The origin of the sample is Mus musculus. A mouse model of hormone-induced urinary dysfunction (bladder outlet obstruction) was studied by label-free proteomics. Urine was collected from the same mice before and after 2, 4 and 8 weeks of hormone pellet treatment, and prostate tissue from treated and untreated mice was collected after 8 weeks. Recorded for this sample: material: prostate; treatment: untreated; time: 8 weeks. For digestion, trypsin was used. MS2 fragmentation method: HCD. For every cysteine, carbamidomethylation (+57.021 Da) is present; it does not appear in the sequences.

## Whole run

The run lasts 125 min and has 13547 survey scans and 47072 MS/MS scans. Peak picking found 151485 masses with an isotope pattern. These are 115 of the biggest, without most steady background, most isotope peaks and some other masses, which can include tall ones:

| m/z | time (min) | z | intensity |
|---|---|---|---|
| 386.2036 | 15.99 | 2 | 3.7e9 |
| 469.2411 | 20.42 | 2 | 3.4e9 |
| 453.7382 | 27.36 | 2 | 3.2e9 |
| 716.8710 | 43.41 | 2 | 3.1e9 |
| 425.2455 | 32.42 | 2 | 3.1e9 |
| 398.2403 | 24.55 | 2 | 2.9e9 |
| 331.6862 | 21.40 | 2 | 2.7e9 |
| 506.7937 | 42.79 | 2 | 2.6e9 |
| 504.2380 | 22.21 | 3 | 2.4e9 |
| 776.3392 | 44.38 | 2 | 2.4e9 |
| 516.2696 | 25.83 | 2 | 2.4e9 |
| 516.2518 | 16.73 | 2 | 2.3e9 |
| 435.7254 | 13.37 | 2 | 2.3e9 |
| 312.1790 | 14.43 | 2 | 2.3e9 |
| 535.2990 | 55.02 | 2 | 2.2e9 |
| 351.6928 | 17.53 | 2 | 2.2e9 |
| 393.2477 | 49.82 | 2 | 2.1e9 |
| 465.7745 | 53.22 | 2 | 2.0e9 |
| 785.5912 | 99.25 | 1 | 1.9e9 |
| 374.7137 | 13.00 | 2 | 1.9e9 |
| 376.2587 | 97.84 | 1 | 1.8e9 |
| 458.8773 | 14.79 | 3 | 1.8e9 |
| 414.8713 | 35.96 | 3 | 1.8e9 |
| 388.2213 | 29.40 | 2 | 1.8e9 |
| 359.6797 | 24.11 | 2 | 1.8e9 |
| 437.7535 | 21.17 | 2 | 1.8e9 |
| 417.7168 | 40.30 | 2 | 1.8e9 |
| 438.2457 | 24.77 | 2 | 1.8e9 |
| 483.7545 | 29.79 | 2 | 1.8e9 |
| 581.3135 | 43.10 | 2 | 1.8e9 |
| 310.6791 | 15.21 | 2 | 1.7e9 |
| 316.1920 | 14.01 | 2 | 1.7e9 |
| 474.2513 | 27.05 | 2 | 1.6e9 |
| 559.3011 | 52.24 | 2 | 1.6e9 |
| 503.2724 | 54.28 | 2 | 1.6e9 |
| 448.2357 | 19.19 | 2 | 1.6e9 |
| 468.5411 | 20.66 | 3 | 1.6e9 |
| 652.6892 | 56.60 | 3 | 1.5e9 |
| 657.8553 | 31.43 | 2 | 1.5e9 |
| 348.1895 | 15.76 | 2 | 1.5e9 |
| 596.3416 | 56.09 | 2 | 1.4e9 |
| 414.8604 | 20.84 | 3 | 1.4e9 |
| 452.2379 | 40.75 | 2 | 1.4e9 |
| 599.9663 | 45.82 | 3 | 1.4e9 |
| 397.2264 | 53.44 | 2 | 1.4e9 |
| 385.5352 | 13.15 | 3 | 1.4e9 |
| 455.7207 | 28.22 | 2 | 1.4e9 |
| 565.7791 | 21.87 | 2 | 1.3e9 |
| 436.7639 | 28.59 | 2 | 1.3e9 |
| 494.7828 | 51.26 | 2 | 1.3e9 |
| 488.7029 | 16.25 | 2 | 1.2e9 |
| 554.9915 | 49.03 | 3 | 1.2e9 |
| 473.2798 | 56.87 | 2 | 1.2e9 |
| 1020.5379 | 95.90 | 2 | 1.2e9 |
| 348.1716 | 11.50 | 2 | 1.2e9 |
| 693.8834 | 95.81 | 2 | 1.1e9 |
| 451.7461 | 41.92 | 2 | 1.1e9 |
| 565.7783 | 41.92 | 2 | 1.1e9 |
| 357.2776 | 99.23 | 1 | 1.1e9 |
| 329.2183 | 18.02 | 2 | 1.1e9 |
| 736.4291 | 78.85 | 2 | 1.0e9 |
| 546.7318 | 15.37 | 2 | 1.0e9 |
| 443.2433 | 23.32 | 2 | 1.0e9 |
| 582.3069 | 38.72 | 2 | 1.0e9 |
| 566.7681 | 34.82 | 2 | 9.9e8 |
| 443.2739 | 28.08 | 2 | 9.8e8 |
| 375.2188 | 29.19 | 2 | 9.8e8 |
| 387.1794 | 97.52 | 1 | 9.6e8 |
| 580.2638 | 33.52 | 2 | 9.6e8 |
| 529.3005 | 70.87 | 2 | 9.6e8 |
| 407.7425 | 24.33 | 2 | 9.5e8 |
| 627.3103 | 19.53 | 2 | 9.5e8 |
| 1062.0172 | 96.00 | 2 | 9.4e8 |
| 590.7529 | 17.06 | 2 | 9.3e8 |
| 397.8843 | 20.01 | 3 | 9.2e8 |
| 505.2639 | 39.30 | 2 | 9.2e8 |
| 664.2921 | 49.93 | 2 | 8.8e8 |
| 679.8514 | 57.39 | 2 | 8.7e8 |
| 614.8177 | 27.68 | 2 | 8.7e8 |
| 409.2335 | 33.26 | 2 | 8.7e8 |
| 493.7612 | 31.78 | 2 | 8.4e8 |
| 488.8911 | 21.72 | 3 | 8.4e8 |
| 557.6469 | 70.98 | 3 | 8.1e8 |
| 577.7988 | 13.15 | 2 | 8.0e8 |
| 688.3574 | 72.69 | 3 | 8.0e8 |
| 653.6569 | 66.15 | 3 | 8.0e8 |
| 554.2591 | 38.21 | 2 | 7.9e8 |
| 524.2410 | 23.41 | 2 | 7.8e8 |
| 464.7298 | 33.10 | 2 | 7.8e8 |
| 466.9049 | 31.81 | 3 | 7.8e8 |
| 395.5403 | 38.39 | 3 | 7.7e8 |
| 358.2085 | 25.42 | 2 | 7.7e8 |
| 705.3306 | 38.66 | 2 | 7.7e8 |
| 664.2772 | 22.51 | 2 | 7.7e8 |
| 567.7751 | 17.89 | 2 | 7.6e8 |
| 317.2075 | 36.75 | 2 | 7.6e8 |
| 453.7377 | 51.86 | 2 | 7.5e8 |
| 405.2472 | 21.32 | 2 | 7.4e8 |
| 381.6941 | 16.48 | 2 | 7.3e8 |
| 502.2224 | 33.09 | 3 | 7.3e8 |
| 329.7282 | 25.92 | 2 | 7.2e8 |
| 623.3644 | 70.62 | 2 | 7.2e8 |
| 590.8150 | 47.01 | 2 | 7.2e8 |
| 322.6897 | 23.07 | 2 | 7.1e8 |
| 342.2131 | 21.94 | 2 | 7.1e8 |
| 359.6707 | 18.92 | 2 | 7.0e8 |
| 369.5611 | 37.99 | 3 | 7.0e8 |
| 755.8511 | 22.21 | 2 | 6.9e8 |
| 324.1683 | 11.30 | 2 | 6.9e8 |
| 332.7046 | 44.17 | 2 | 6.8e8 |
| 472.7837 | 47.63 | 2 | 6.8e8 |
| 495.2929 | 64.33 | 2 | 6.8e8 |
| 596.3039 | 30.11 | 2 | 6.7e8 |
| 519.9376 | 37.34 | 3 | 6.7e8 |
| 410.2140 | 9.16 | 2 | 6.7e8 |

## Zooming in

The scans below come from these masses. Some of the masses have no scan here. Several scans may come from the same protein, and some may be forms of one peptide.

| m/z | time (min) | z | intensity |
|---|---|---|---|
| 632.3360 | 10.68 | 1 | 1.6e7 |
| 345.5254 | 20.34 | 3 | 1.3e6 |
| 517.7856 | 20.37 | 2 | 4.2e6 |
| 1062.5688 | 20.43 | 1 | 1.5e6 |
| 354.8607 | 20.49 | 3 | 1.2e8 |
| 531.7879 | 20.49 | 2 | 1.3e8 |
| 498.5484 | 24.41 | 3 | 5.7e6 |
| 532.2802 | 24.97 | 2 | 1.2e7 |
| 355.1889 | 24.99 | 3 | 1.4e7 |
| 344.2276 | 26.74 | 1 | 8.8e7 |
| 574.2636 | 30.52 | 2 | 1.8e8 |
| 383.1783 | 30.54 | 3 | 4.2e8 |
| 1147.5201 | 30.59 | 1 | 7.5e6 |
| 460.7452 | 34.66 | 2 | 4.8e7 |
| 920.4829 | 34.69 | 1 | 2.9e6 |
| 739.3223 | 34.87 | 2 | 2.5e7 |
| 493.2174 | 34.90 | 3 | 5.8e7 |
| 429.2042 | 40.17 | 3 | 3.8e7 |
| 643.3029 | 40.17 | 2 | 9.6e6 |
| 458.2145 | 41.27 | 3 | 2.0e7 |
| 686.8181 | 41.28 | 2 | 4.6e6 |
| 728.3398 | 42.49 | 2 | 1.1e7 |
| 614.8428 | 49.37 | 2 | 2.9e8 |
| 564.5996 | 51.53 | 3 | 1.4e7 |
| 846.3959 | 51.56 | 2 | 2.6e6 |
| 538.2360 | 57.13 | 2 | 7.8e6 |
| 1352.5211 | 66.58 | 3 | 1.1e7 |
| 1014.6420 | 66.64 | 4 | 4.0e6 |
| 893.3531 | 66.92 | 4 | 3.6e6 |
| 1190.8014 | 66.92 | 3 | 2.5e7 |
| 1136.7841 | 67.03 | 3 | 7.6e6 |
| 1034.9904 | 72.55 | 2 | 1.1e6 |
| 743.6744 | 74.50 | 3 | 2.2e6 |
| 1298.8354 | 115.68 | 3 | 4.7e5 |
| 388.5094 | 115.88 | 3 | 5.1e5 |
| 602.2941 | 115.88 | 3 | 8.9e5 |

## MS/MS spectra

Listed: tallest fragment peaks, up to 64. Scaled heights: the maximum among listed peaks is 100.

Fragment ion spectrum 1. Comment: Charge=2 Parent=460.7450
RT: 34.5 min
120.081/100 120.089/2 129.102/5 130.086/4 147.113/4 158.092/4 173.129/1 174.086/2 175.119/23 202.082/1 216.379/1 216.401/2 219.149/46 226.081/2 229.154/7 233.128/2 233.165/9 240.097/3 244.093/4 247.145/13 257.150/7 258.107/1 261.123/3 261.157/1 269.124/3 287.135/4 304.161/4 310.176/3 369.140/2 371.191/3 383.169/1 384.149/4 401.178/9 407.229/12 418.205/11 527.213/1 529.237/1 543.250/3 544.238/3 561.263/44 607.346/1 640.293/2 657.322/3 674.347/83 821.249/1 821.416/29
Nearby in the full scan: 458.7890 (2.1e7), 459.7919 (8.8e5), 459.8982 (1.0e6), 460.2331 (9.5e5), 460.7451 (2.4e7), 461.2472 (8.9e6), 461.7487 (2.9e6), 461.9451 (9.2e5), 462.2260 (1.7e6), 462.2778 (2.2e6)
Ions assigned: y1 +R 175.119; y2 +E 304.161; y3 +N 418.205; y4 +E(+14.02) 561.263; y5 +I 674.347; y6 +F 821.416; b2 +VF 247.145; y1-NH3 158.092; y2-NH3 287.135; y3-NH3 401.178; y4-H2O 543.250; y4-NH3 544.238; y5-NH3 657.322; a2 219.149; internal NE-H2O 226.081; internal IE(+14.02)-CO 229.154; internal FI-CO 233.165; internal E(+14.02)N-H2O 240.097; internal NE 244.093; internal IE(+14.02) 257.150; internal E(+14.02)N 258.107; internal FI 261.157; internal IE(+14.02)N 371.191; imm(F) 120.081
Candidate: VFIE(+14.02)NER
Probability correct: 90%
Also possible: none found
Protein: Mucin-2 (Fcgbpl1, E9PVG8)

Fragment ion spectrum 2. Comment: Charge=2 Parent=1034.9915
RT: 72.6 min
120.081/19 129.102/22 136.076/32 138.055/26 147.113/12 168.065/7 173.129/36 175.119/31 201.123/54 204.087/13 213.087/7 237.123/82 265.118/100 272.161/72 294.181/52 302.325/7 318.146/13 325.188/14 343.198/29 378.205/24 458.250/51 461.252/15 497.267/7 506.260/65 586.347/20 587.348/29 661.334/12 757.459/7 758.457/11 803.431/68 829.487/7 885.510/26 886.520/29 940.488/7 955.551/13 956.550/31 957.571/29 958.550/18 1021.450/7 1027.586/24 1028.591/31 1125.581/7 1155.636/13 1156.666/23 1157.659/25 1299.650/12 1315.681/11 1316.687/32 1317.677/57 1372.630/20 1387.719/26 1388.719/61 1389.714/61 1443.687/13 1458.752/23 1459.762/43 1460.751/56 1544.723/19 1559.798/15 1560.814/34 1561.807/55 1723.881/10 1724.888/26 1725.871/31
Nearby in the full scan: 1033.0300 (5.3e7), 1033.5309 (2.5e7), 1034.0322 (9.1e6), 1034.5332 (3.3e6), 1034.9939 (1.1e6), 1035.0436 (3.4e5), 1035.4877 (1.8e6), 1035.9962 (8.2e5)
Ions assigned: y1 +K 147.113; y2 +F 294.181; y4 +PD 506.260; y7 +PSL 803.431; y8 +H 940.488; y12 1372.630; y14 +TA 1544.723; b2 +TY 265.118; b3 +L 378.205; y1-H2O 129.102; a2 237.123; imm(F) 120.081; imm(Y) 136.076
Candidate: TYLFTASCGQHPSLPDFK
Probability correct: 99%
Also possible: none found
Protein: Mucin-2 (Fcgbpl1, E9PVG8)

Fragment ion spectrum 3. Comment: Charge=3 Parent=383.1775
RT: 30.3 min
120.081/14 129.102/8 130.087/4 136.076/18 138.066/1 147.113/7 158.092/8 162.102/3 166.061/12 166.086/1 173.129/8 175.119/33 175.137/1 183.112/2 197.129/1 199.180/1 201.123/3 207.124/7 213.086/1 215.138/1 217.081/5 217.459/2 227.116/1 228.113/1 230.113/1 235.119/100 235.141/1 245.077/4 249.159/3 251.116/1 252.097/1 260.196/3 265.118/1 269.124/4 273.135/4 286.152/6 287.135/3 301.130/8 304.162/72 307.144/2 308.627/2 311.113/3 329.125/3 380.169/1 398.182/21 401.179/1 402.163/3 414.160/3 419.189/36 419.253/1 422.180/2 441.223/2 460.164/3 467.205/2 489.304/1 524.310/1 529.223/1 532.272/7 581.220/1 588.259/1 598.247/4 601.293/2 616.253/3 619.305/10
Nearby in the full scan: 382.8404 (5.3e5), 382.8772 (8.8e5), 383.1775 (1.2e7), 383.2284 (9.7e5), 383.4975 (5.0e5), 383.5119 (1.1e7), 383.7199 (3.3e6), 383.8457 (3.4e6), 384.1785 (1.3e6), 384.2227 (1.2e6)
Ions assigned: y1 +R 175.119; y2 +E 304.162; y3 +D 419.189; y4 +L 532.272; y5 +S 619.305; b2 +PH 235.119; b3 +Y 398.182; b4 +M 529.223; b4^2 265.118; b5 +S 616.253; b5^2 308.627; y1-NH3 158.092; y2-H2O 286.152; y2-NH3 287.135; y3-H2O 401.179; y3-NH3 402.163; y5-H2O 601.293; b3-H2O 380.169; b5-H2O 598.247; a2 207.124; a5 588.259; internal SL-CO 173.129; internal SL-H2O 183.112; internal SL 201.123; internal DE-CO 217.081; internal DE 245.077; internal HY-CO 273.135; internal HY 301.130; imm(Y) 136.076
Candidate: PHYMSLDER
Probability correct: 99%
Also possible: none found
Protein: Mucin-2 (Fcgbpl1, E9PVG8)

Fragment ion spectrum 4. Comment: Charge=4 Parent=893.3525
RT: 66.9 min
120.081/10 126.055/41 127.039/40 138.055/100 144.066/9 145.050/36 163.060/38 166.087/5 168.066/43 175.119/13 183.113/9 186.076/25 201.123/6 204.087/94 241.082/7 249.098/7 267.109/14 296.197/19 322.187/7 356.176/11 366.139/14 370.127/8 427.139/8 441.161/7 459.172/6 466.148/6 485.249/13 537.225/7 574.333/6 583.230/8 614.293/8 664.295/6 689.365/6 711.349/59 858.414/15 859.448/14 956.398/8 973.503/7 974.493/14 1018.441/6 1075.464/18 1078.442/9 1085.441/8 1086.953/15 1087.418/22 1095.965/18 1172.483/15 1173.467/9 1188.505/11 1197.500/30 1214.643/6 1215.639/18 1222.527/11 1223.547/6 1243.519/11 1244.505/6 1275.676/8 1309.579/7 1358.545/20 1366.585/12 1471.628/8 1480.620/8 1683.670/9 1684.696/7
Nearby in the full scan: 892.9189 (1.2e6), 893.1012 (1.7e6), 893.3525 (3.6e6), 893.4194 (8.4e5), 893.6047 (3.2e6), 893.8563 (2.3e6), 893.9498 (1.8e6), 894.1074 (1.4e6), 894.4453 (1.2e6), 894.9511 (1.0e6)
Ions assigned: y1 +R 175.119; y2 +F 322.187; y3 +Y 485.249; y4 +E 614.293; y5 +P 711.349; y5^2 356.176; y6 +F 858.414; y7 +C 1018.441; y8 +G 1075.464; y9 +F 1222.527; y10 +S 1309.579; y11 +G 1366.585; y12 +N 1480.620; b2 +EH 267.109; b3 +C 427.139; b5 +GV 583.230; b11 1173.467; b2-H2O 249.098; b4-H2O 466.148; ox HexNAc fragment 138.055; ox HexNAc fragment 144.066; ox HexNAc-2H2O 168.066; ox HexNAc-H2O 186.076; ox HexNAc 204.087; ox HexHexNAc 366.139; Y0^2 1095.965; Y1^2 1197.500; imm(F) 120.081
Candidate: EHCGVQN(+1378.48)GSFGCFPEYFR with an M+1 precursor
Probability correct: 90%
Also possible: none found
Protein: Mucin-2 (Fcgbpl1, E9PVG8)

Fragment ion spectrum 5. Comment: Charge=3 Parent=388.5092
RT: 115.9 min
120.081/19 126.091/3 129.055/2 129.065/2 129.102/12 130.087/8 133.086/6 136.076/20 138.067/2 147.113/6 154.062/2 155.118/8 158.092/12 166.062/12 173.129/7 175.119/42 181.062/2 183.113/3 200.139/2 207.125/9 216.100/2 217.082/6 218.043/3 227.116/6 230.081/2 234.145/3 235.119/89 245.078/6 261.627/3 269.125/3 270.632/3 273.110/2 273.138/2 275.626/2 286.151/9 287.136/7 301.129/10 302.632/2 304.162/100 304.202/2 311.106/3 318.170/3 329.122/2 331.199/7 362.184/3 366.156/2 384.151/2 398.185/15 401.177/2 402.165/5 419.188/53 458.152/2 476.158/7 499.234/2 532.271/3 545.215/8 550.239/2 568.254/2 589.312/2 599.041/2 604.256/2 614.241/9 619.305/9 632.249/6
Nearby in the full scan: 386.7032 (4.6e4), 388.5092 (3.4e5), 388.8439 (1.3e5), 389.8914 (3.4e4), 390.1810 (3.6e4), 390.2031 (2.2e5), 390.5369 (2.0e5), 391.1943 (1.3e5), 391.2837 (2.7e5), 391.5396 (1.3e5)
Against scan 3, this peptide measures about 16.00 Da heavier. Shared peaks include that scan's b2, b3, y1, y2, y3, y4 and y5. Shifted by that mass, divided by the ion's charge: that scan's b4 to 545.215, b4^2 to 273.110, b5 to 632.249.
Ions assigned: y1 +R 175.119; y2 +E 304.162; y3 +D 419.188; y4 +L 532.271; y5 +S 619.305; b2 +PH 235.119; b3 +Y 398.185; b4 +M(+15.99) 545.215; b4^2 273.110; b5 +S 632.249; y1-NH3 158.092; y2-H2O 286.151; y2-NH3 287.136; y3-H2O 401.177; y3-NH3 402.165; b5-CH4SO 568.254; b5-H2O 614.241; a2 207.125; a5 604.256; internal DE-CO 217.082; internal DE 245.078; internal HY 301.129; internal YM(+15.99) 311.106; imm(Y) 136.076
Candidate: PHYM(+15.99)SLDER
Probability correct: 99%
Also possible: none found
Protein: Mucin-2 (Fcgbpl1, E9PVG8)

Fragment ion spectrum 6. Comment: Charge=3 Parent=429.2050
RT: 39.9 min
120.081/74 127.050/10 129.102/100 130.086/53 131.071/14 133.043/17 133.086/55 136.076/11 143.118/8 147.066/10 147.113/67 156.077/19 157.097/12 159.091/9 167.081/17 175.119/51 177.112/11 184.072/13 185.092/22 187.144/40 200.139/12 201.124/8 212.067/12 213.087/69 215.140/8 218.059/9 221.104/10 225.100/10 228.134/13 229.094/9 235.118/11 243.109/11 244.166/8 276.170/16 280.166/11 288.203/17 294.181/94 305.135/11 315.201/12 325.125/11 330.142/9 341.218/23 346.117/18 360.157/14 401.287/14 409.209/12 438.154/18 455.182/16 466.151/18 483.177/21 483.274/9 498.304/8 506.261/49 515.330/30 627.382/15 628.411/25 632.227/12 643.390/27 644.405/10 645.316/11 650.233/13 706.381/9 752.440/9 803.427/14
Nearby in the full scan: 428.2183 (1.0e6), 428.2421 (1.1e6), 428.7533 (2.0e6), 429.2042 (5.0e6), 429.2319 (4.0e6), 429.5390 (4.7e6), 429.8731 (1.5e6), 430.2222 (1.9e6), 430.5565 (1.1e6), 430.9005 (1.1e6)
Relative to scan 2, the neutral mass is about 783.38 Da lighter. Recurring here: that scan's y1, y2, y4 and y7.
Ions assigned: y1 +K 147.113; y2 +F 294.181; y3 +D 409.209; y4 +P 506.261; y6 +SL 706.381; y7 +P 803.427; b2 +CG 218.059; b3 +Q 346.117; b4 +H 483.177; y1-H2O 129.102; y1-NH3 130.086; y2-H2O 276.170; b4-NH3 466.151; b6-NH3 650.233; b6-H2O^2 325.125; a1 133.043; a4 455.182; internal PDF 360.157; imm(F) 120.081
Candidate: CGQHPSLPDFK
Probability correct: 99%
Also possible: none found
Protein: Mucin-2 (Fcgbpl1, E9PVG8)

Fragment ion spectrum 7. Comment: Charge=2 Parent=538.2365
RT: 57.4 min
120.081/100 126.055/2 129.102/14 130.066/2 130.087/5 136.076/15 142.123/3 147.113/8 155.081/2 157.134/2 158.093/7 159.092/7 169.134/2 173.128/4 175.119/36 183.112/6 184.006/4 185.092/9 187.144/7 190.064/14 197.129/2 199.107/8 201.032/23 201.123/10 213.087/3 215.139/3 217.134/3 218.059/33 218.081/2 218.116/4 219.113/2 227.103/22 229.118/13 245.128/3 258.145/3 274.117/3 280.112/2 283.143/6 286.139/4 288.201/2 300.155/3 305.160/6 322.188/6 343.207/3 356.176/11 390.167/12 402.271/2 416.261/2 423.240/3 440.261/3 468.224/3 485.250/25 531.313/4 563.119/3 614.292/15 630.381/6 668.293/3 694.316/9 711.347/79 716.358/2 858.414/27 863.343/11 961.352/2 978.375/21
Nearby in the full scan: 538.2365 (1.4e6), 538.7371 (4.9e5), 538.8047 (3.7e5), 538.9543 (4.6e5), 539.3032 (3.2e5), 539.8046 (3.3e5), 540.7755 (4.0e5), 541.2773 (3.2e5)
Ions assigned: y1 +R 175.119; y2 +F 322.188; y3 +Y 485.250; y4 +E 614.292; y5 +P 711.347; y5^2 356.176; y6 +F 858.414; b2 +GC 218.059; y1-NH3 158.093; y2-NH3 305.160; y3-NH3 468.224; y5-NH3 694.316; a2 190.064; internal PE-CO 199.107; internal FP-CO 217.134; internal PE 227.103; internal FP 245.128; internal PEY 390.167; imm(F) 120.081; imm(Y) 136.076
Candidate: GCFPEYFR
Probability correct: 99%
Also possible: none found
Protein: Mucin-2 (Fcgbpl1, E9PVG8)

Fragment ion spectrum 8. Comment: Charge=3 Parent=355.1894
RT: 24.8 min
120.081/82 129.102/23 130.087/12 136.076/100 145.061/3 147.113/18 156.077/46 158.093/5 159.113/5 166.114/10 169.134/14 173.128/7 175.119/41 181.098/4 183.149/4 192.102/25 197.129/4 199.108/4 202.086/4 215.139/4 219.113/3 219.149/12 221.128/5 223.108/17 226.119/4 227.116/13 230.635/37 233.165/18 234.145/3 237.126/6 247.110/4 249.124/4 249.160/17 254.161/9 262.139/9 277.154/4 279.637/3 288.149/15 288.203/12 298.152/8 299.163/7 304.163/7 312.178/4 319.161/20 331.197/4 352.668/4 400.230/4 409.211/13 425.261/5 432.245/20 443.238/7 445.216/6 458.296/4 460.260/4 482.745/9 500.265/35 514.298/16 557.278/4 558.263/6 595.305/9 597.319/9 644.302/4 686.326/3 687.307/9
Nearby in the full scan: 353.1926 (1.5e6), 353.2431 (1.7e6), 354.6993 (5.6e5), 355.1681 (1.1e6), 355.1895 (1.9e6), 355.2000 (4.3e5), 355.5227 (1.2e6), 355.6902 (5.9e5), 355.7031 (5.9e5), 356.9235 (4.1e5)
Ions assigned: y1 +R 175.119; y2^2 +R 166.114; y3 +E 460.260; y3^2 230.635; y4^2 +N(+0.98) 288.149; y5^2 +E 352.668; y6^2 +I 409.211; y7^2 +F 482.745; y1-NH3 158.093; y3-NH3 443.238; y4-H2O 557.278; y4-NH3 558.263; y4-NH3^2 279.637; y5-H2O 686.326; y5-NH3 687.307; a2 219.149; imm(F) 120.081
Candidate: VFIEN(+0.98)ERR
Probability correct: 99%
Also possible: none found
Protein: Mucin-2 (Fcgbpl1, E9PVG8)

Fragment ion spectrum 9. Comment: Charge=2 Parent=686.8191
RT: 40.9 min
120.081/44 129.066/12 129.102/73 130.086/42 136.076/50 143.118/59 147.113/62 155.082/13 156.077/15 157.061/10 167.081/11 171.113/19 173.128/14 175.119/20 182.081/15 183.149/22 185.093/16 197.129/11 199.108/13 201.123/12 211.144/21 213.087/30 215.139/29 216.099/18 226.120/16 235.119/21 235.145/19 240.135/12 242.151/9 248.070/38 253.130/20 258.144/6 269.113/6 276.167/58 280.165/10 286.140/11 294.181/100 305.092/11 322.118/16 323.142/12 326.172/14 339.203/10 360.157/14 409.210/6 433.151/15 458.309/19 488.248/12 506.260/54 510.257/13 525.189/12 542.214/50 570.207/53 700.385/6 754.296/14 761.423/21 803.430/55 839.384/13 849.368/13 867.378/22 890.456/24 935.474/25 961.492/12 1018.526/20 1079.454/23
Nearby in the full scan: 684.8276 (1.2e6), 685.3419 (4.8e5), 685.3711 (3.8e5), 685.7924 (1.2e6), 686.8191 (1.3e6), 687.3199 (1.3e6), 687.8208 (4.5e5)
Relative to scan 6, this peptide measures about 87.03 Da heavier. Recurring here: that scan's y1, y2, y3, y4 and y7. Shifted by that mass: scan 6's b2 to 305.092 (b3 here), b3 to 433.151 (b4 here), b4 to 570.207 (b5 here).
Ions assigned: y1 +K 147.113; y2 +F 294.181; y3 +D 409.210; y4 +P 506.260; y7 +PSL 803.430; b2 +SC 248.070; b3 +G 305.092; b4 +Q 433.151; b5 +H 570.207; b7 +PS 754.296; b8 +L 867.378; b10 +PD 1079.454; y1-H2O 129.102; y1-NH3 130.086; y4-H2O 488.248; b8-H2O 849.368; a5 542.214; a8 839.384; internal LPD 326.172; internal PDF 360.157; internal PSLPD 510.257; imm(F) 120.081
Candidate: SCGQHPSLPDFK
Probability correct: 99%
Also possible: none found
Protein: Mucin-2 (Fcgbpl1, E9PVG8)

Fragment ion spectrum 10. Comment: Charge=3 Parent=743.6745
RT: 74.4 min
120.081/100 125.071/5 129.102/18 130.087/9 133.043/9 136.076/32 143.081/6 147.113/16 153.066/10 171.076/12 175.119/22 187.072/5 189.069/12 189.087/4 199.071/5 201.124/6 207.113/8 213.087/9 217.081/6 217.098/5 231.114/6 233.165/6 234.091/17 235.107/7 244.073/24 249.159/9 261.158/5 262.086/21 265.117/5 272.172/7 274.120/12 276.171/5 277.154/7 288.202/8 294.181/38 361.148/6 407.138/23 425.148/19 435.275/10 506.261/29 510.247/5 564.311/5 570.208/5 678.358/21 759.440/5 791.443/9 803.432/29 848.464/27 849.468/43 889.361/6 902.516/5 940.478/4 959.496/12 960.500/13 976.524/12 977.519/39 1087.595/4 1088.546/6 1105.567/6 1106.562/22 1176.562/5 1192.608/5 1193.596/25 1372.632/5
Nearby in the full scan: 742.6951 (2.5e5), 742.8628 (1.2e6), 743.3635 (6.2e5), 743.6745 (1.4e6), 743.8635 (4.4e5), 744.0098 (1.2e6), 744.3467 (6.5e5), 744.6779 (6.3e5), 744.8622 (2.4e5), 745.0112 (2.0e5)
Relative to scan 2, this peptide measures about 160.03 Da heavier. The peaks in common include that scan's y1, y2, y4, y7 and y12. Moved by the same mass: scan 2's b2 to 425.148 (b3 here).
Ions assigned: y1 +K 147.113; y2 +F 294.181; y4 +PD 506.261; y7 +PSL 803.432; y12 1372.632; b2 +CT 262.086; b3 +Y 425.148; y1-H2O 129.102; y1-NH3 130.087; y2-H2O 276.171; y2-NH3 277.154; b2-H2O 244.073; b3-H2O 407.138; a1 133.043; a2 234.091; internal SL 201.124; internal PD 213.087; internal LF-CO 233.165; internal LF 261.158; internal TY 265.117; imm(F) 120.081; imm(Y) 136.076
Candidate: CTYLFTASCGQHPSLPDFK
Probability correct: 90%
Also possible: none found
Protein: Mucin-2 (Fcgbpl1, E9PVG8)

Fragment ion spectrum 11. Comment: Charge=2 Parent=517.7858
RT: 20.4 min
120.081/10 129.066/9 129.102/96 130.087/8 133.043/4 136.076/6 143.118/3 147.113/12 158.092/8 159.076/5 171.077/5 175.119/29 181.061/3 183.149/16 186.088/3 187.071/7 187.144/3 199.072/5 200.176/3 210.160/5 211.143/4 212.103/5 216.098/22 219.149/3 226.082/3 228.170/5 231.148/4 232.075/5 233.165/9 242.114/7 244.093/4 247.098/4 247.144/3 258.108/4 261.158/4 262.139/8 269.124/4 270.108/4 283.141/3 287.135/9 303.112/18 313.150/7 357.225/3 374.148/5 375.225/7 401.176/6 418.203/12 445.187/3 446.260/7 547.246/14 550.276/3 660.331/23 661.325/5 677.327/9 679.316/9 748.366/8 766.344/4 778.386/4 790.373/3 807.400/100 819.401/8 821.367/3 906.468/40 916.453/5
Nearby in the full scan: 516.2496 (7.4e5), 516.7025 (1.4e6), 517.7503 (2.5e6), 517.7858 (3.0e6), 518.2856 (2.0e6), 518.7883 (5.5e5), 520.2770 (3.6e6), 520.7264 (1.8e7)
Ions assigned: y1 +R 175.119; y3 +NE 418.203; y4 +E 547.246; y5 +I 660.331; y6 +F 807.400; y7 +V 906.468; b2 +KV 228.170; y1-NH3 158.092; y2-NH3 287.135; y3-NH3 401.176; y6-NH3 790.373; b2-H2O 210.160; b2-NH3 211.143; b3-H2O 357.225; a2 200.176; internal EN-CO 216.098; internal VF-CO 219.149; internal EN-H2O 226.082; internal FI-CO 233.165; internal EN 244.093; internal VF 247.144; internal FI 261.158; imm(F) 120.081
Candidate: KVFIENER
Probability correct: 99%
Also possible: none found
Protein: Mucin-2 (Fcgbpl1, E9PVG8)

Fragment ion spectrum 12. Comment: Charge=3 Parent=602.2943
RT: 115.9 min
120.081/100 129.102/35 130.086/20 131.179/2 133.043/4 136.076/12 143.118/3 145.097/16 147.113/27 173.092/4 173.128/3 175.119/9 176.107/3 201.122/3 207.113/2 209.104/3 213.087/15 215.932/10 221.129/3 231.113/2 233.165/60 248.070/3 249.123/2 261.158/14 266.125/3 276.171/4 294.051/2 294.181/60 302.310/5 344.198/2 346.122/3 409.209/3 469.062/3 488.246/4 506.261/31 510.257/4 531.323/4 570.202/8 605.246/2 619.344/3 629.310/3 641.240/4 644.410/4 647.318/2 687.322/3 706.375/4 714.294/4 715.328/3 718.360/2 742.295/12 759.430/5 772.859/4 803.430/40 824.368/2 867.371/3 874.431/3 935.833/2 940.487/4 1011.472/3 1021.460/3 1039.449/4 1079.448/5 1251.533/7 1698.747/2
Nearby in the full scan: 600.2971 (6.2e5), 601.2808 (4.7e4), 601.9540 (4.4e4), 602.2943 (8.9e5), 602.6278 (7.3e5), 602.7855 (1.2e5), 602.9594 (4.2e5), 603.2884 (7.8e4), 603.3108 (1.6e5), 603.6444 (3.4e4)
Against scan 2, this peptide measures about 264.11 Da lighter. Recurring here: scan 2's y1, y2, y4, y7 and y8.
Ions assigned: y1 +K 147.113; y2 +F 294.181; y3 +D 409.209; y4 +P 506.261; y5 +L 619.344; y6 +S 706.375; y7 +P 803.430; y8 +H 940.487; y14^2 772.859; b2 +LF 261.158; y1-H2O 129.102; y1-NH3 130.086; y2-H2O 276.171; y4-H2O 488.246; b3-H2O 344.198; a2 233.165; internal TA-CO 145.097; internal TA 173.092; internal SL-CO 173.128; internal SL 201.122; internal PD 213.087; internal FT-CO 221.129; internal FT-H2O 231.113; internal SC 248.070; internal FT 249.123; internal QH 266.125; internal PSLPD 510.257; imm(F) 120.081; imm(C(cam)) 133.043
Candidate: LFTASCGQHPSLPDFK
Probability correct: 99%
Also possible: none found
Protein: Mucin-2 (Fcgbpl1, E9PVG8)

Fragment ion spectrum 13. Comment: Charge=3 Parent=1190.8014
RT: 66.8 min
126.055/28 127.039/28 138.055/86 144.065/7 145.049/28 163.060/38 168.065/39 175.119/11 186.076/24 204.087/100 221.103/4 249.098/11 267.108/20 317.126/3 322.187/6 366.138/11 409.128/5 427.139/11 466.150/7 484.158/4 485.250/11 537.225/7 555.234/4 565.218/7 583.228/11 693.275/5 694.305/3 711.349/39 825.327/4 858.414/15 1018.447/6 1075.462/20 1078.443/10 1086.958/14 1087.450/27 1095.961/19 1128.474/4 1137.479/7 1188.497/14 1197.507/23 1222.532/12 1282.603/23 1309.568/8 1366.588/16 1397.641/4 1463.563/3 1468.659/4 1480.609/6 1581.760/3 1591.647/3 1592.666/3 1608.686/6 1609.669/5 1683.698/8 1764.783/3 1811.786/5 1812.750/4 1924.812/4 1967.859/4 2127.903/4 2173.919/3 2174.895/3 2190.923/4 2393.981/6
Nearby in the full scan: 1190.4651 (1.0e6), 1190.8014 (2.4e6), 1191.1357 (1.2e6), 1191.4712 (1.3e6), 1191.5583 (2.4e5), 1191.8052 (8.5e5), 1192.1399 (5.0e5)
Ions assigned: y1 +R 175.119; y2 +F 322.187; y3 +Y 485.250; y5 +PE 711.349; y6 +F 858.414; y7 +C 1018.447; y8 +G 1075.462; y9 +F 1222.532; y10 +S 1309.568; y11 +G 1366.588; y13 +QN 1608.686; y15 +GV 1764.783; y16 +C 1924.812; b2 +EH 267.108; b3 +C 427.139; b4 +G 484.158; b5 +V 583.228; b7 +QN 825.327; y13-NH3 1591.647; b2-H2O 249.098; b3-H2O 409.128; b4-H2O 466.150; b5-H2O 565.218; b6-H2O 693.275; a5 555.234; ox HexNAc fragment 138.055; ox HexNAc fragment 144.065; ox HexNAc-2H2O 168.065; ox HexNAc-H2O 186.076; ox HexNAc 204.087; ox HexHexNAc 366.138; Y0^2 1095.961; Y1^2 1197.507; Y0 2190.923; Y1 2393.981; internal CGV 317.126
Candidate: EHCGVQN(+1378.48)GSFGCFPEYFR with an M+1 precursor
Probability correct: 90%
Also possible: none found
Protein: Mucin-2 (Fcgbpl1, E9PVG8)

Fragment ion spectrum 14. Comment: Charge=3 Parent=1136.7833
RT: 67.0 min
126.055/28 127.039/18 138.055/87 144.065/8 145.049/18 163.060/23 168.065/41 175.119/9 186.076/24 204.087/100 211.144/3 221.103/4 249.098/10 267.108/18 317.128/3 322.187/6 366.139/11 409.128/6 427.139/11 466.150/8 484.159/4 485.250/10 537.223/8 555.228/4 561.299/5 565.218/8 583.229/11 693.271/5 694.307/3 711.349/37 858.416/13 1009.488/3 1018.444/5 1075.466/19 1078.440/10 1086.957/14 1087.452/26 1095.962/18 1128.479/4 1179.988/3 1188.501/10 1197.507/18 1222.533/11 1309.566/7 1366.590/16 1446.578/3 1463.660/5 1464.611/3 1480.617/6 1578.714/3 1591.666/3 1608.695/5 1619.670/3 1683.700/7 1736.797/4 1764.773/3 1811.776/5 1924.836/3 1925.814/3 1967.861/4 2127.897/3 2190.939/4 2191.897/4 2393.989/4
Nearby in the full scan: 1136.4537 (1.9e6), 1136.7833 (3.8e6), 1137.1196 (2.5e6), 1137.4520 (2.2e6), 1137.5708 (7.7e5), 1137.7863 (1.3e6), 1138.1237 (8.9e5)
Ions assigned: y1 +R 175.119; y2 +F 322.187; y3 +Y 485.250; y5 +PE 711.349; y6 +F 858.416; y7 +C 1018.444; y8 +G 1075.466; y9 +F 1222.533; y10 +S 1309.566; y11 +G 1366.590; y13 +QN 1608.695; y15 +GV 1764.773; b2 +EH 267.108; b3 +C 427.139; b4 +G 484.159; b5 +V 583.229; y13-NH3 1591.666; b2-H2O 249.098; b3-H2O 409.128; b4-H2O 466.150; b5-H2O 565.218; b6-H2O 693.271; ox HexNAc fragment 138.055; ox HexNAc fragment 144.065; ox HexNAc-2H2O 168.065; ox HexNAc-H2O 186.076; ox HexNAc 204.087; ox HexHexNAc 366.139; Y0^2 1095.962; Y1^2 1197.507; Y1 2393.989; internal CGV 317.128
Candidate: EHCGVQN(+1216.42)GSFGCFPEYFR with an M+1 precursor
Probability correct: 90%
Also possible: none found
Protein: Mucin-2 (Fcgbpl1, E9PVG8)

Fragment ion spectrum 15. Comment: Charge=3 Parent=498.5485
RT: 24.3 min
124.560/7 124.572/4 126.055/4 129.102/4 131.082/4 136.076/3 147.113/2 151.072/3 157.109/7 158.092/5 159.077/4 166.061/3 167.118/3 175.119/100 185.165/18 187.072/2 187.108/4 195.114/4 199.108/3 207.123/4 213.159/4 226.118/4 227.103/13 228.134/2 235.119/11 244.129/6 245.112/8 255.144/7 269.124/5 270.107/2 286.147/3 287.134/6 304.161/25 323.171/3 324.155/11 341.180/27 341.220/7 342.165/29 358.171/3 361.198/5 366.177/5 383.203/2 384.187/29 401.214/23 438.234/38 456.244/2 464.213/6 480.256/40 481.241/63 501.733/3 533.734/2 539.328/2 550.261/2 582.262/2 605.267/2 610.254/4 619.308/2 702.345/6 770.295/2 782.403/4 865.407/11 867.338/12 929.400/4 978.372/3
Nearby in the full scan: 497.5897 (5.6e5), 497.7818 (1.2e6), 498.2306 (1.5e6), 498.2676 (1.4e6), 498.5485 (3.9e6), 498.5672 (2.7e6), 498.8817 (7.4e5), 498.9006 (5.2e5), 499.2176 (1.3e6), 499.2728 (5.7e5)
Relative to scan 5, this peptide measures about 330.12 Da heavier. The peaks in common include that scan's y1, y2 and y5.
Ions assigned: y1 +R 175.119; y2 +E 304.161; y5 +SLD 619.308; y7 +YM(+15.99) 929.400; y8^2 +H 533.734; y9^2 +P 582.262; b2 +AS 159.077; y1-H2O 157.109; y1-NH3 158.092; y2-H2O 286.147; y2-NH3 287.134; y6-CH4SO 702.345; y7-CH4SO 865.407; y8-CH4SO^2 501.733; y9-CH4SO^2 550.261; a2 131.082; internal GDP 270.107; imm(Y) 136.076
Candidate: ASGDPHYM(+15.99)SLDER
Probability correct: 99%
Also possible: none found
Protein: Mucin-2 (Fcgbpl1, E9PVG8)

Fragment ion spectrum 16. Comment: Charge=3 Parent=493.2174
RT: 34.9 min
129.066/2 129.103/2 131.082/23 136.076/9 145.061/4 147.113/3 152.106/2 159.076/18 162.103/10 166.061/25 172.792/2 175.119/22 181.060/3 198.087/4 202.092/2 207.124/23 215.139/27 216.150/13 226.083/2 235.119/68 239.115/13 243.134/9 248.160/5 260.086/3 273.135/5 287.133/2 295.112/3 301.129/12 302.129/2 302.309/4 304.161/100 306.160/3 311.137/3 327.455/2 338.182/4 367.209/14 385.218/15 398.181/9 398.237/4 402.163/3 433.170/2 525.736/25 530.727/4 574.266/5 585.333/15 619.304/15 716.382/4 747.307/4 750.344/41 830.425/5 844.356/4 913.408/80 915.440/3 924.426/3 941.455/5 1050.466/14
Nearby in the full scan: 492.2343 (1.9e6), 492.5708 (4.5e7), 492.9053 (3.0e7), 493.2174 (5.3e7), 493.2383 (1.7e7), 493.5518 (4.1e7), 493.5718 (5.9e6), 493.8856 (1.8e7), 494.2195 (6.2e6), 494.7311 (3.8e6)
Against scan 15, this peptide measures about 15.99 Da lighter. Shared peaks include that scan's b2, y1, y2 and y5. Shifted by that mass, divided by the ion's charge: scan 15's y7 to 913.408, y8^2 to 525.736, y9^2 to 574.266.
Ions assigned: y1 +R 175.119; y2 +E 304.161; y5 +SLD 619.304; y6 +M 750.344; y7 +Y 913.408; y8 +H 1050.466; y8^2 525.736; y9^2 +P 574.266; b2 +AS 159.076; y2-NH3 287.133; y3-NH3 402.163; b3-H2O 198.087; a2 131.082; internal SG 145.061; internal PH-CO 207.124; internal PH 235.119; internal SGD 260.086; internal HY-CO 273.135; internal YM 295.112; internal HY 301.129; internal PHY 398.181; imm(Y) 136.076
Candidate: ASGDPHYMSLDER
Probability correct: 99%
Also possible: none found
Protein: Mucin-2 (Fcgbpl1, E9PVG8)

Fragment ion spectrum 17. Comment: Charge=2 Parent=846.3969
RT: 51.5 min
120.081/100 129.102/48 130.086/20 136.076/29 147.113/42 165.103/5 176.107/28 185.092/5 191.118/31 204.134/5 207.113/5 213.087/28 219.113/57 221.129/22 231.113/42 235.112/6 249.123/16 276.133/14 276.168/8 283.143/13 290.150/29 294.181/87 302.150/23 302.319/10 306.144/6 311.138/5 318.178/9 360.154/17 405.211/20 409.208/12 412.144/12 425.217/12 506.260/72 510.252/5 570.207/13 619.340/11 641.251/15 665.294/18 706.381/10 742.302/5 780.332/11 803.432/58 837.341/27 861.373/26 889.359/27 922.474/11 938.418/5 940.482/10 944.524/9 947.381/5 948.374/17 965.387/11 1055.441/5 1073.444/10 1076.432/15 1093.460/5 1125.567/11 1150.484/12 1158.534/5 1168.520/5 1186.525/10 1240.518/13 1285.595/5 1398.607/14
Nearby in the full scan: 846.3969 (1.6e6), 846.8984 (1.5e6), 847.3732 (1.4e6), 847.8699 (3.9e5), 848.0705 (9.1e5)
Against scan 12, this peptide measures about 113.08 Da lighter. The peaks in common include that scan's y1, y2, y3, y4, y5, y6, y7 and y8.
Ions assigned: y1 +K 147.113; y2 +F 294.181; y3 +D 409.208; y4 +P 506.260; y5 +L 619.340; y6 +S 706.381; y7 +P 803.432; y8 +H 940.482; y10 +GQ 1125.567; y11 +C 1285.595; b2 +FT 249.123; b8 889.359; b10 +PS 1073.444; b11 +L 1186.525; b13 +PD 1398.607; y1-H2O 129.102; y1-NH3 130.086; y2-H2O 276.168; y8-H2O 922.474; b2-H2O 231.113; b3-H2O 302.150; b10-H2O 1055.441; b11-H2O 1168.520; a2 221.129; a11 1158.534; internal PS 185.092; internal PD 213.087; internal PDF 360.154; internal PSLPD 510.252; imm(F) 120.081
Candidate: FTASCGQHPSLPDFK
Probability correct: 99%
Also possible: none found
Protein: Mucin-2 (Fcgbpl1, E9PVG8)

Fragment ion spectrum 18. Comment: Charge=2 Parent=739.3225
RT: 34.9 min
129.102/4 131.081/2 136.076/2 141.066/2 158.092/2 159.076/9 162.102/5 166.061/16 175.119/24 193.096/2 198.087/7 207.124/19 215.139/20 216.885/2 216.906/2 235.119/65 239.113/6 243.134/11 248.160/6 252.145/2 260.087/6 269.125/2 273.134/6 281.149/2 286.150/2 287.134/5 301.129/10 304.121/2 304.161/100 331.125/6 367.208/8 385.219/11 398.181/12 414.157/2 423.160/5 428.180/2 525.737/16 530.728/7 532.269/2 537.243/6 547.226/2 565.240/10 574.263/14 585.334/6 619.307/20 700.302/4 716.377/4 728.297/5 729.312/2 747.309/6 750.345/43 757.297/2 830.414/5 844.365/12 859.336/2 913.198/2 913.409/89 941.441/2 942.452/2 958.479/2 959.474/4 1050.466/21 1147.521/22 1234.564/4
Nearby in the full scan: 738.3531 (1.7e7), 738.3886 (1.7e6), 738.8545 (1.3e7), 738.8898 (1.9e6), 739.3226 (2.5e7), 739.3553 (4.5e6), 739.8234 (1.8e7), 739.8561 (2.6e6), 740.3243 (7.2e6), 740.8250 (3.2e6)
Same neutral mass as scan 16, in a different charge state and at about the same time. Recurring here: scan 16's y1, y2, y5, y6, y7, y8, y8^2 and y9^2.
Ions assigned: y1 +R 175.119; y2 +E 304.161; y4 +LD 532.269; y5 +S 619.307; y6 +M 750.345; y7 +Y 913.409; y8 +H 1050.466; y8^2 525.737; y9 +P 1147.521; y9^2 574.263; b2 +AS 159.076; b4 +GD 331.125; b5 +P 428.180; b6 +H 565.240; b7 +Y 728.297; b8 +M 859.336; y1-NH3 158.092; y2-H2O 286.150; y2-NH3 287.134; b2-H2O 141.066; b3-H2O 198.087; b6-H2O 547.226; a2 131.081; a6 537.243; a7 700.302; internal PH-CO 207.124; internal PH 235.119; internal SGD 260.087; internal HY-CO 273.134; internal HY 301.129; internal PHY 398.181; imm(Y) 136.076
Candidate: ASGDPHYMSLDER
Probability correct: 99%
Also possible: none found
Protein: Mucin-2 (Fcgbpl1, E9PVG8)
Further peaks fit a co-eluting peptide: LESGMQNMSIHTK/2 at m/z 738.35, with b2 243.134; y2 248.160; y3 385.219; y5 585.334; y6 716.377; y7 830.414; y8 958.479

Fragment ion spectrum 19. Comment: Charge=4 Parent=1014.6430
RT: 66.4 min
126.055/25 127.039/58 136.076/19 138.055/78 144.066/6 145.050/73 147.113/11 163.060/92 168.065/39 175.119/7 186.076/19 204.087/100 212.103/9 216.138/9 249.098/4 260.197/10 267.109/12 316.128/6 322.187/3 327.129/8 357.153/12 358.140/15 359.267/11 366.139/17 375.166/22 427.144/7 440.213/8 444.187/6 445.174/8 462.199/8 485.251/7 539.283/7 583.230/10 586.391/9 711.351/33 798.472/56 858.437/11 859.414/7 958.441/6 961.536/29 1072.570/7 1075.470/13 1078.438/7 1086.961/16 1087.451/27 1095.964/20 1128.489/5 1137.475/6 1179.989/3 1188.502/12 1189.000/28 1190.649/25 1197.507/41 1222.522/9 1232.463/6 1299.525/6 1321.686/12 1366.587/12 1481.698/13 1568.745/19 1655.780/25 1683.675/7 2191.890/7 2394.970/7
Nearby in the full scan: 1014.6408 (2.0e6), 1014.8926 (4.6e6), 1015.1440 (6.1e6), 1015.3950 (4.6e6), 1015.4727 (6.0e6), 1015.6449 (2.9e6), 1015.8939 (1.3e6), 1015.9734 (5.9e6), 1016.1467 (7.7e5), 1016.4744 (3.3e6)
Ions assigned: y1 +R 175.119; y2 +F 322.187; y3 +Y 485.251; y5 +PE 711.351; y8 +GCF 1075.470; y9 +F 1222.522; y11 +GS 1366.587; b2 +EH 267.109; b3 +C 427.144; b5 +GV 583.230; b2-H2O 249.098; ox HexNAc fragment 138.055; ox HexNAc fragment 144.066; ox HexNAc-2H2O 168.065; ox HexNAc-H2O 186.076; ox HexNAc 204.087; ox HexHexNAc 366.139; Y0^2 1095.964; Y1^2 1197.507; imm(Y) 136.076
Candidate: EHCGVQN(+1864.63)GSFGCFPEYFR
Probability correct: 90%
Also possible: none found
Protein: Mucin-2 (Fcgbpl1, E9PVG8)

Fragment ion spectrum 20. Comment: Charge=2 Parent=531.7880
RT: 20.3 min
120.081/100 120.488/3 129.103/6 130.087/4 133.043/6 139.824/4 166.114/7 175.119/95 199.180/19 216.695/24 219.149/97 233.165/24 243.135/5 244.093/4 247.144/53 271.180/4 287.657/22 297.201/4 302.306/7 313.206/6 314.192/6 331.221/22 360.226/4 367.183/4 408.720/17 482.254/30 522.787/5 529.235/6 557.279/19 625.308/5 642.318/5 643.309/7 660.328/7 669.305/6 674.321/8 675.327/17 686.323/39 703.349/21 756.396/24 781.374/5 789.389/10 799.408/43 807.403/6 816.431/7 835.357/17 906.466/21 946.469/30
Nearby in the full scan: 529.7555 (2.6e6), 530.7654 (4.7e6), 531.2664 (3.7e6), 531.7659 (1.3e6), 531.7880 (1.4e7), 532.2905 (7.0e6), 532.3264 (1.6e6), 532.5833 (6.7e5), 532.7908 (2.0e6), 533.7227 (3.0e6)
Against scan 8, this peptide measures about 0.98 Da lighter. Shared peaks include that scan's y1. Moved by the same mass, divided by the ion's charge: that scan's y4^2 to 287.657, y6^2 to 408.720, y7^2 to 482.254.
Ions assigned: y1 +R 175.119; y2 +R 331.221; y4^2 +NE 287.657; y5 +E 703.349; y6 +I 816.431; y6^2 408.720; y7^2 +F 482.254; b2 +VF 247.144; b3 +I 360.226; y2-NH3 314.192; y4-NH3 557.279; y5-NH3 686.323; y6-NH3 799.408; y7-NH3 946.469; a2 219.149; parent-H2O^2 522.787; internal IE 243.135; internal EN 244.093; internal ENER 529.235; imm(F) 120.081
Candidate: VFIENERR
Probability correct: 99%
Also possible: none found
Protein: Mucin-2 (Fcgbpl1, E9PVG8)

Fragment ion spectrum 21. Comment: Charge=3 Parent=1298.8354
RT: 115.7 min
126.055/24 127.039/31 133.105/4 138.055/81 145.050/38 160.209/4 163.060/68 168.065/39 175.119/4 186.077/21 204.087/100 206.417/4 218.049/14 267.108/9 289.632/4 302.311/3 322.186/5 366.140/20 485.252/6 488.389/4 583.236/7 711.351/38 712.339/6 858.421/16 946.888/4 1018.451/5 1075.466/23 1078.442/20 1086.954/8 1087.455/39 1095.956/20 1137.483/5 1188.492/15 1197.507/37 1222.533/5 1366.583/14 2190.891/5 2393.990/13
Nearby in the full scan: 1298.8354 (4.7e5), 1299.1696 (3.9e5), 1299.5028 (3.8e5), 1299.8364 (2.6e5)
Ions assigned: y1 +R 175.119; y2 +F 322.186; y3 +Y 485.252; y5 +PE 711.351; y6 +F 858.421; y7 +C 1018.451; y8 +G 1075.466; y9 +F 1222.533; y11 +GS 1366.583; b2 +EH 267.108; b5 +CGV 583.236; ox HexNAc fragment 138.055; ox HexNAc-2H2O 168.065; ox HexNAc-H2O 186.077; ox HexNAc 204.087; ox HexHexNAc 366.140; Y0^2 1095.956; Y1^2 1197.507; Y0 2190.891; Y1 2393.990
Candidate: EHCGVQN(+1702.58)GSFGCFPEYFR with an M+1 precursor
Probability correct: 90%
Also possible: none found
Protein: Mucin-2 (Fcgbpl1, E9PVG8)

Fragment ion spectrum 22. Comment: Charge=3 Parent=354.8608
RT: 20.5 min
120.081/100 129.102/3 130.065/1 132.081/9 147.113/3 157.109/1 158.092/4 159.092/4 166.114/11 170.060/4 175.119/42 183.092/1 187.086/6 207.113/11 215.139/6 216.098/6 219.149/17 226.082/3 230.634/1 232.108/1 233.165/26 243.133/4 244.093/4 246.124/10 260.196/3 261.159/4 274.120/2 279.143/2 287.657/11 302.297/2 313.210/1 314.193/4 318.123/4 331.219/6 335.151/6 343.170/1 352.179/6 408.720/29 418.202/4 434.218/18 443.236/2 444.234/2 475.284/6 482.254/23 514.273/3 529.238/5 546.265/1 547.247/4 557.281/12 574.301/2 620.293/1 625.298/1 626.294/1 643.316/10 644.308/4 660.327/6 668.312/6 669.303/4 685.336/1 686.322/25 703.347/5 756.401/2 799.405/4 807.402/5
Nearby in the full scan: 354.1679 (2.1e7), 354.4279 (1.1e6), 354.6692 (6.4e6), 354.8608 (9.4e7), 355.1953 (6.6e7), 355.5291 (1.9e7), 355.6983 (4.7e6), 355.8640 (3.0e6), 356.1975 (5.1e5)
The same neutral mass as scan 20, at another charge and at about the same time. Recurring here: scan 20's y1, y2, y4^2, y5, y6^2 and y7^2.
Ions assigned: y1 +R 175.119; y2 +R 331.219; y2^2 166.114; y3^2 +E 230.634; y4 +N 574.301; y4^2 287.657; y5 +E 703.347; y5^2 352.179; y6^2 +I 408.720; y7^2 +F 482.254; y1-H2O 157.109; y1-NH3 158.092; y2-H2O 313.210; y2-NH3 314.193; y3-NH3 443.236; y4-NH3 557.281; y4-NH3^2 279.143; y5-H2O 685.336; y5-NH3 686.322; y5-H2O^2 343.170; y6-NH3 799.405; a2 219.149; internal IE-CO 215.139; internal EN-CO 216.098; internal EN-H2O 226.082; internal FI-CO 233.165; internal IE 243.133; internal EN 244.093; internal FI 261.159; internal ENER 529.238; imm(F) 120.081
Candidate: VFIENERR
Probability correct: 99%
Also possible: none found
Protein: Mucin-2 (Fcgbpl1, E9PVG8)

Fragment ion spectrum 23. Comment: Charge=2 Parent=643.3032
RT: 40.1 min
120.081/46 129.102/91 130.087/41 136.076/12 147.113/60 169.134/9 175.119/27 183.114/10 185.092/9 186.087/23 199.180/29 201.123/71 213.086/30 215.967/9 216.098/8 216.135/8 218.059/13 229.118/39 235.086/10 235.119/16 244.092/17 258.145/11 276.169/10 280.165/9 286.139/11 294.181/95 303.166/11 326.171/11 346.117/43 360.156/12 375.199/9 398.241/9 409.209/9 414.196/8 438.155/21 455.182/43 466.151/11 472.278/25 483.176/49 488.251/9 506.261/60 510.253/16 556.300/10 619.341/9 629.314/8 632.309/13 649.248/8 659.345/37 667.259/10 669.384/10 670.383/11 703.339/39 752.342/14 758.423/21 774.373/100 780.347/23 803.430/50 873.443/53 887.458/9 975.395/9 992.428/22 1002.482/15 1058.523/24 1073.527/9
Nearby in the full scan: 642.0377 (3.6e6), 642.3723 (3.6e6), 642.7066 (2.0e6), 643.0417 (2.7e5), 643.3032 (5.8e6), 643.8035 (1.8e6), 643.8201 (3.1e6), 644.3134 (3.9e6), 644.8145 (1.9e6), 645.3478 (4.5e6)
Same neutral mass as scan 6, at another charge and at about the same time. Recurring here: that scan's b2, b3, b4, y1, y2, y3, y4 and y7.
Ions assigned: y1 +K 147.113; y2 +F 294.181; y3 +D 409.209; y4 +P 506.261; y5 +L 619.341; y7 +PS 803.430; b2 +CG 218.059; b3 +Q 346.117; b4 +H 483.176; b6 +PS 667.259; b7 +L 780.347; b9 +PD 992.428; y1-H2O 129.102; y1-NH3 130.087; y2-H2O 276.169; y4-H2O 488.251; b4-NH3 466.151; b6-H2O 649.248; b9-NH3 975.395; a4 455.182; internal LPD 326.171; internal PDF 360.156; internal PSLPD 510.253; imm(F) 120.081
Candidate: CGQHPSLPDFK
Probability correct: 99%
Also possible: none found
Protein: Mucin-2 (Fcgbpl1, E9PVG8)

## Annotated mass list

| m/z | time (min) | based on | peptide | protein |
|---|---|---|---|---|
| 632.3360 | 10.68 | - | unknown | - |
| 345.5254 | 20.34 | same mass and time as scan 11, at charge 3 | KVFIENER | Fcgbpl1 |
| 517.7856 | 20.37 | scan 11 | KVFIENER | Fcgbpl1 |
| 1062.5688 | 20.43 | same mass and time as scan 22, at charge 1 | VFIENERR | Fcgbpl1 |
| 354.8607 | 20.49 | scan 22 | VFIENERR | Fcgbpl1 |
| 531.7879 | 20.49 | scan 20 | VFIENERR | Fcgbpl1 |
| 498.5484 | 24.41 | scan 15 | ASGDPHYM(+15.99)SLDER | Fcgbpl1 |
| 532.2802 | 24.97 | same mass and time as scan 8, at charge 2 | VFIEN(+0.98)ERR | Fcgbpl1 |
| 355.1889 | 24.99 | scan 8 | VFIEN(+0.98)ERR | Fcgbpl1 |
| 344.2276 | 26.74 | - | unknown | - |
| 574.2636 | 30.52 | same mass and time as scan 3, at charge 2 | PHYMSLDER | Fcgbpl1 |
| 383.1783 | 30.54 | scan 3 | PHYMSLDER | Fcgbpl1 |
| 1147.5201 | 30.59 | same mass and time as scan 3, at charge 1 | PHYMSLDER | Fcgbpl1 |
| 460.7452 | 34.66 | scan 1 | VFIE(+14.02)NER | Fcgbpl1 |
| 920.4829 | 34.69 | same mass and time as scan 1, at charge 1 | VFIE(+14.02)NER | Fcgbpl1 |
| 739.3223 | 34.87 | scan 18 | ASGDPHYMSLDER | Fcgbpl1 |
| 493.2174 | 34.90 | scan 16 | ASGDPHYMSLDER | Fcgbpl1 |
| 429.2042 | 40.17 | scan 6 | CGQHPSLPDFK | Fcgbpl1 |
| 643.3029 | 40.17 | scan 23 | CGQHPSLPDFK | Fcgbpl1 |
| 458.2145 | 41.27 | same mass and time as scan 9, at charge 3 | SCGQHPSLPDFK | Fcgbpl1 |
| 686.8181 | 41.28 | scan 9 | SCGQHPSLPDFK | Fcgbpl1 |
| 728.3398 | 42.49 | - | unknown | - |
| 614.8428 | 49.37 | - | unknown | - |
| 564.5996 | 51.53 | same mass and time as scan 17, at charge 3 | FTASCGQHPSLPDFK | Fcgbpl1 |
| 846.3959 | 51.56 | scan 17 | FTASCGQHPSLPDFK | Fcgbpl1 |
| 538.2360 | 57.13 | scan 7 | GCFPEYFR | Fcgbpl1 |
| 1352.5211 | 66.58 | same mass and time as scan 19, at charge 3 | EHCGVQN(+1864.63)GSFGCFPEYFR | Fcgbpl1 |
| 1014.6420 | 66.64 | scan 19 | EHCGVQN(+1864.63)GSFGCFPEYFR | Fcgbpl1 |
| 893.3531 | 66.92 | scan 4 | EHCGVQN(+1378.48)GSFGCFPEYFR with an M+1 precursor | Fcgbpl1 |
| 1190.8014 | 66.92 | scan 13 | EHCGVQN(+1378.48)GSFGCFPEYFR with an M+1 precursor | Fcgbpl1 |
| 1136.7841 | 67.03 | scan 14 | EHCGVQN(+1216.42)GSFGCFPEYFR with an M+1 precursor | Fcgbpl1 |
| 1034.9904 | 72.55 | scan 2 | TYLFTASCGQHPSLPDFK | Fcgbpl1 |
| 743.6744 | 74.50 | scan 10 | CTYLFTASCGQHPSLPDFK | Fcgbpl1 |
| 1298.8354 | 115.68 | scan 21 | EHCGVQN(+1702.58)GSFGCFPEYFR with an M+1 precursor | Fcgbpl1 |
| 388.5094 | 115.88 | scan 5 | PHYM(+15.99)SLDER | Fcgbpl1 |
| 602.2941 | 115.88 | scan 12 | LFTASCGQHPSLPDFK | Fcgbpl1 |

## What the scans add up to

- Scans 1, 2, 3, 4, 5, 6, 7, 8, 9, 10, 11, 12, 13, 14, 15, 16, 17, 18, 19, 20, 21, 22 and 23: 13 peptides of Mucin-2 (Fcgbpl1, E9PVG8). These scans cover residues 429-446, 450-462 and 470-496 of its 2581 residues.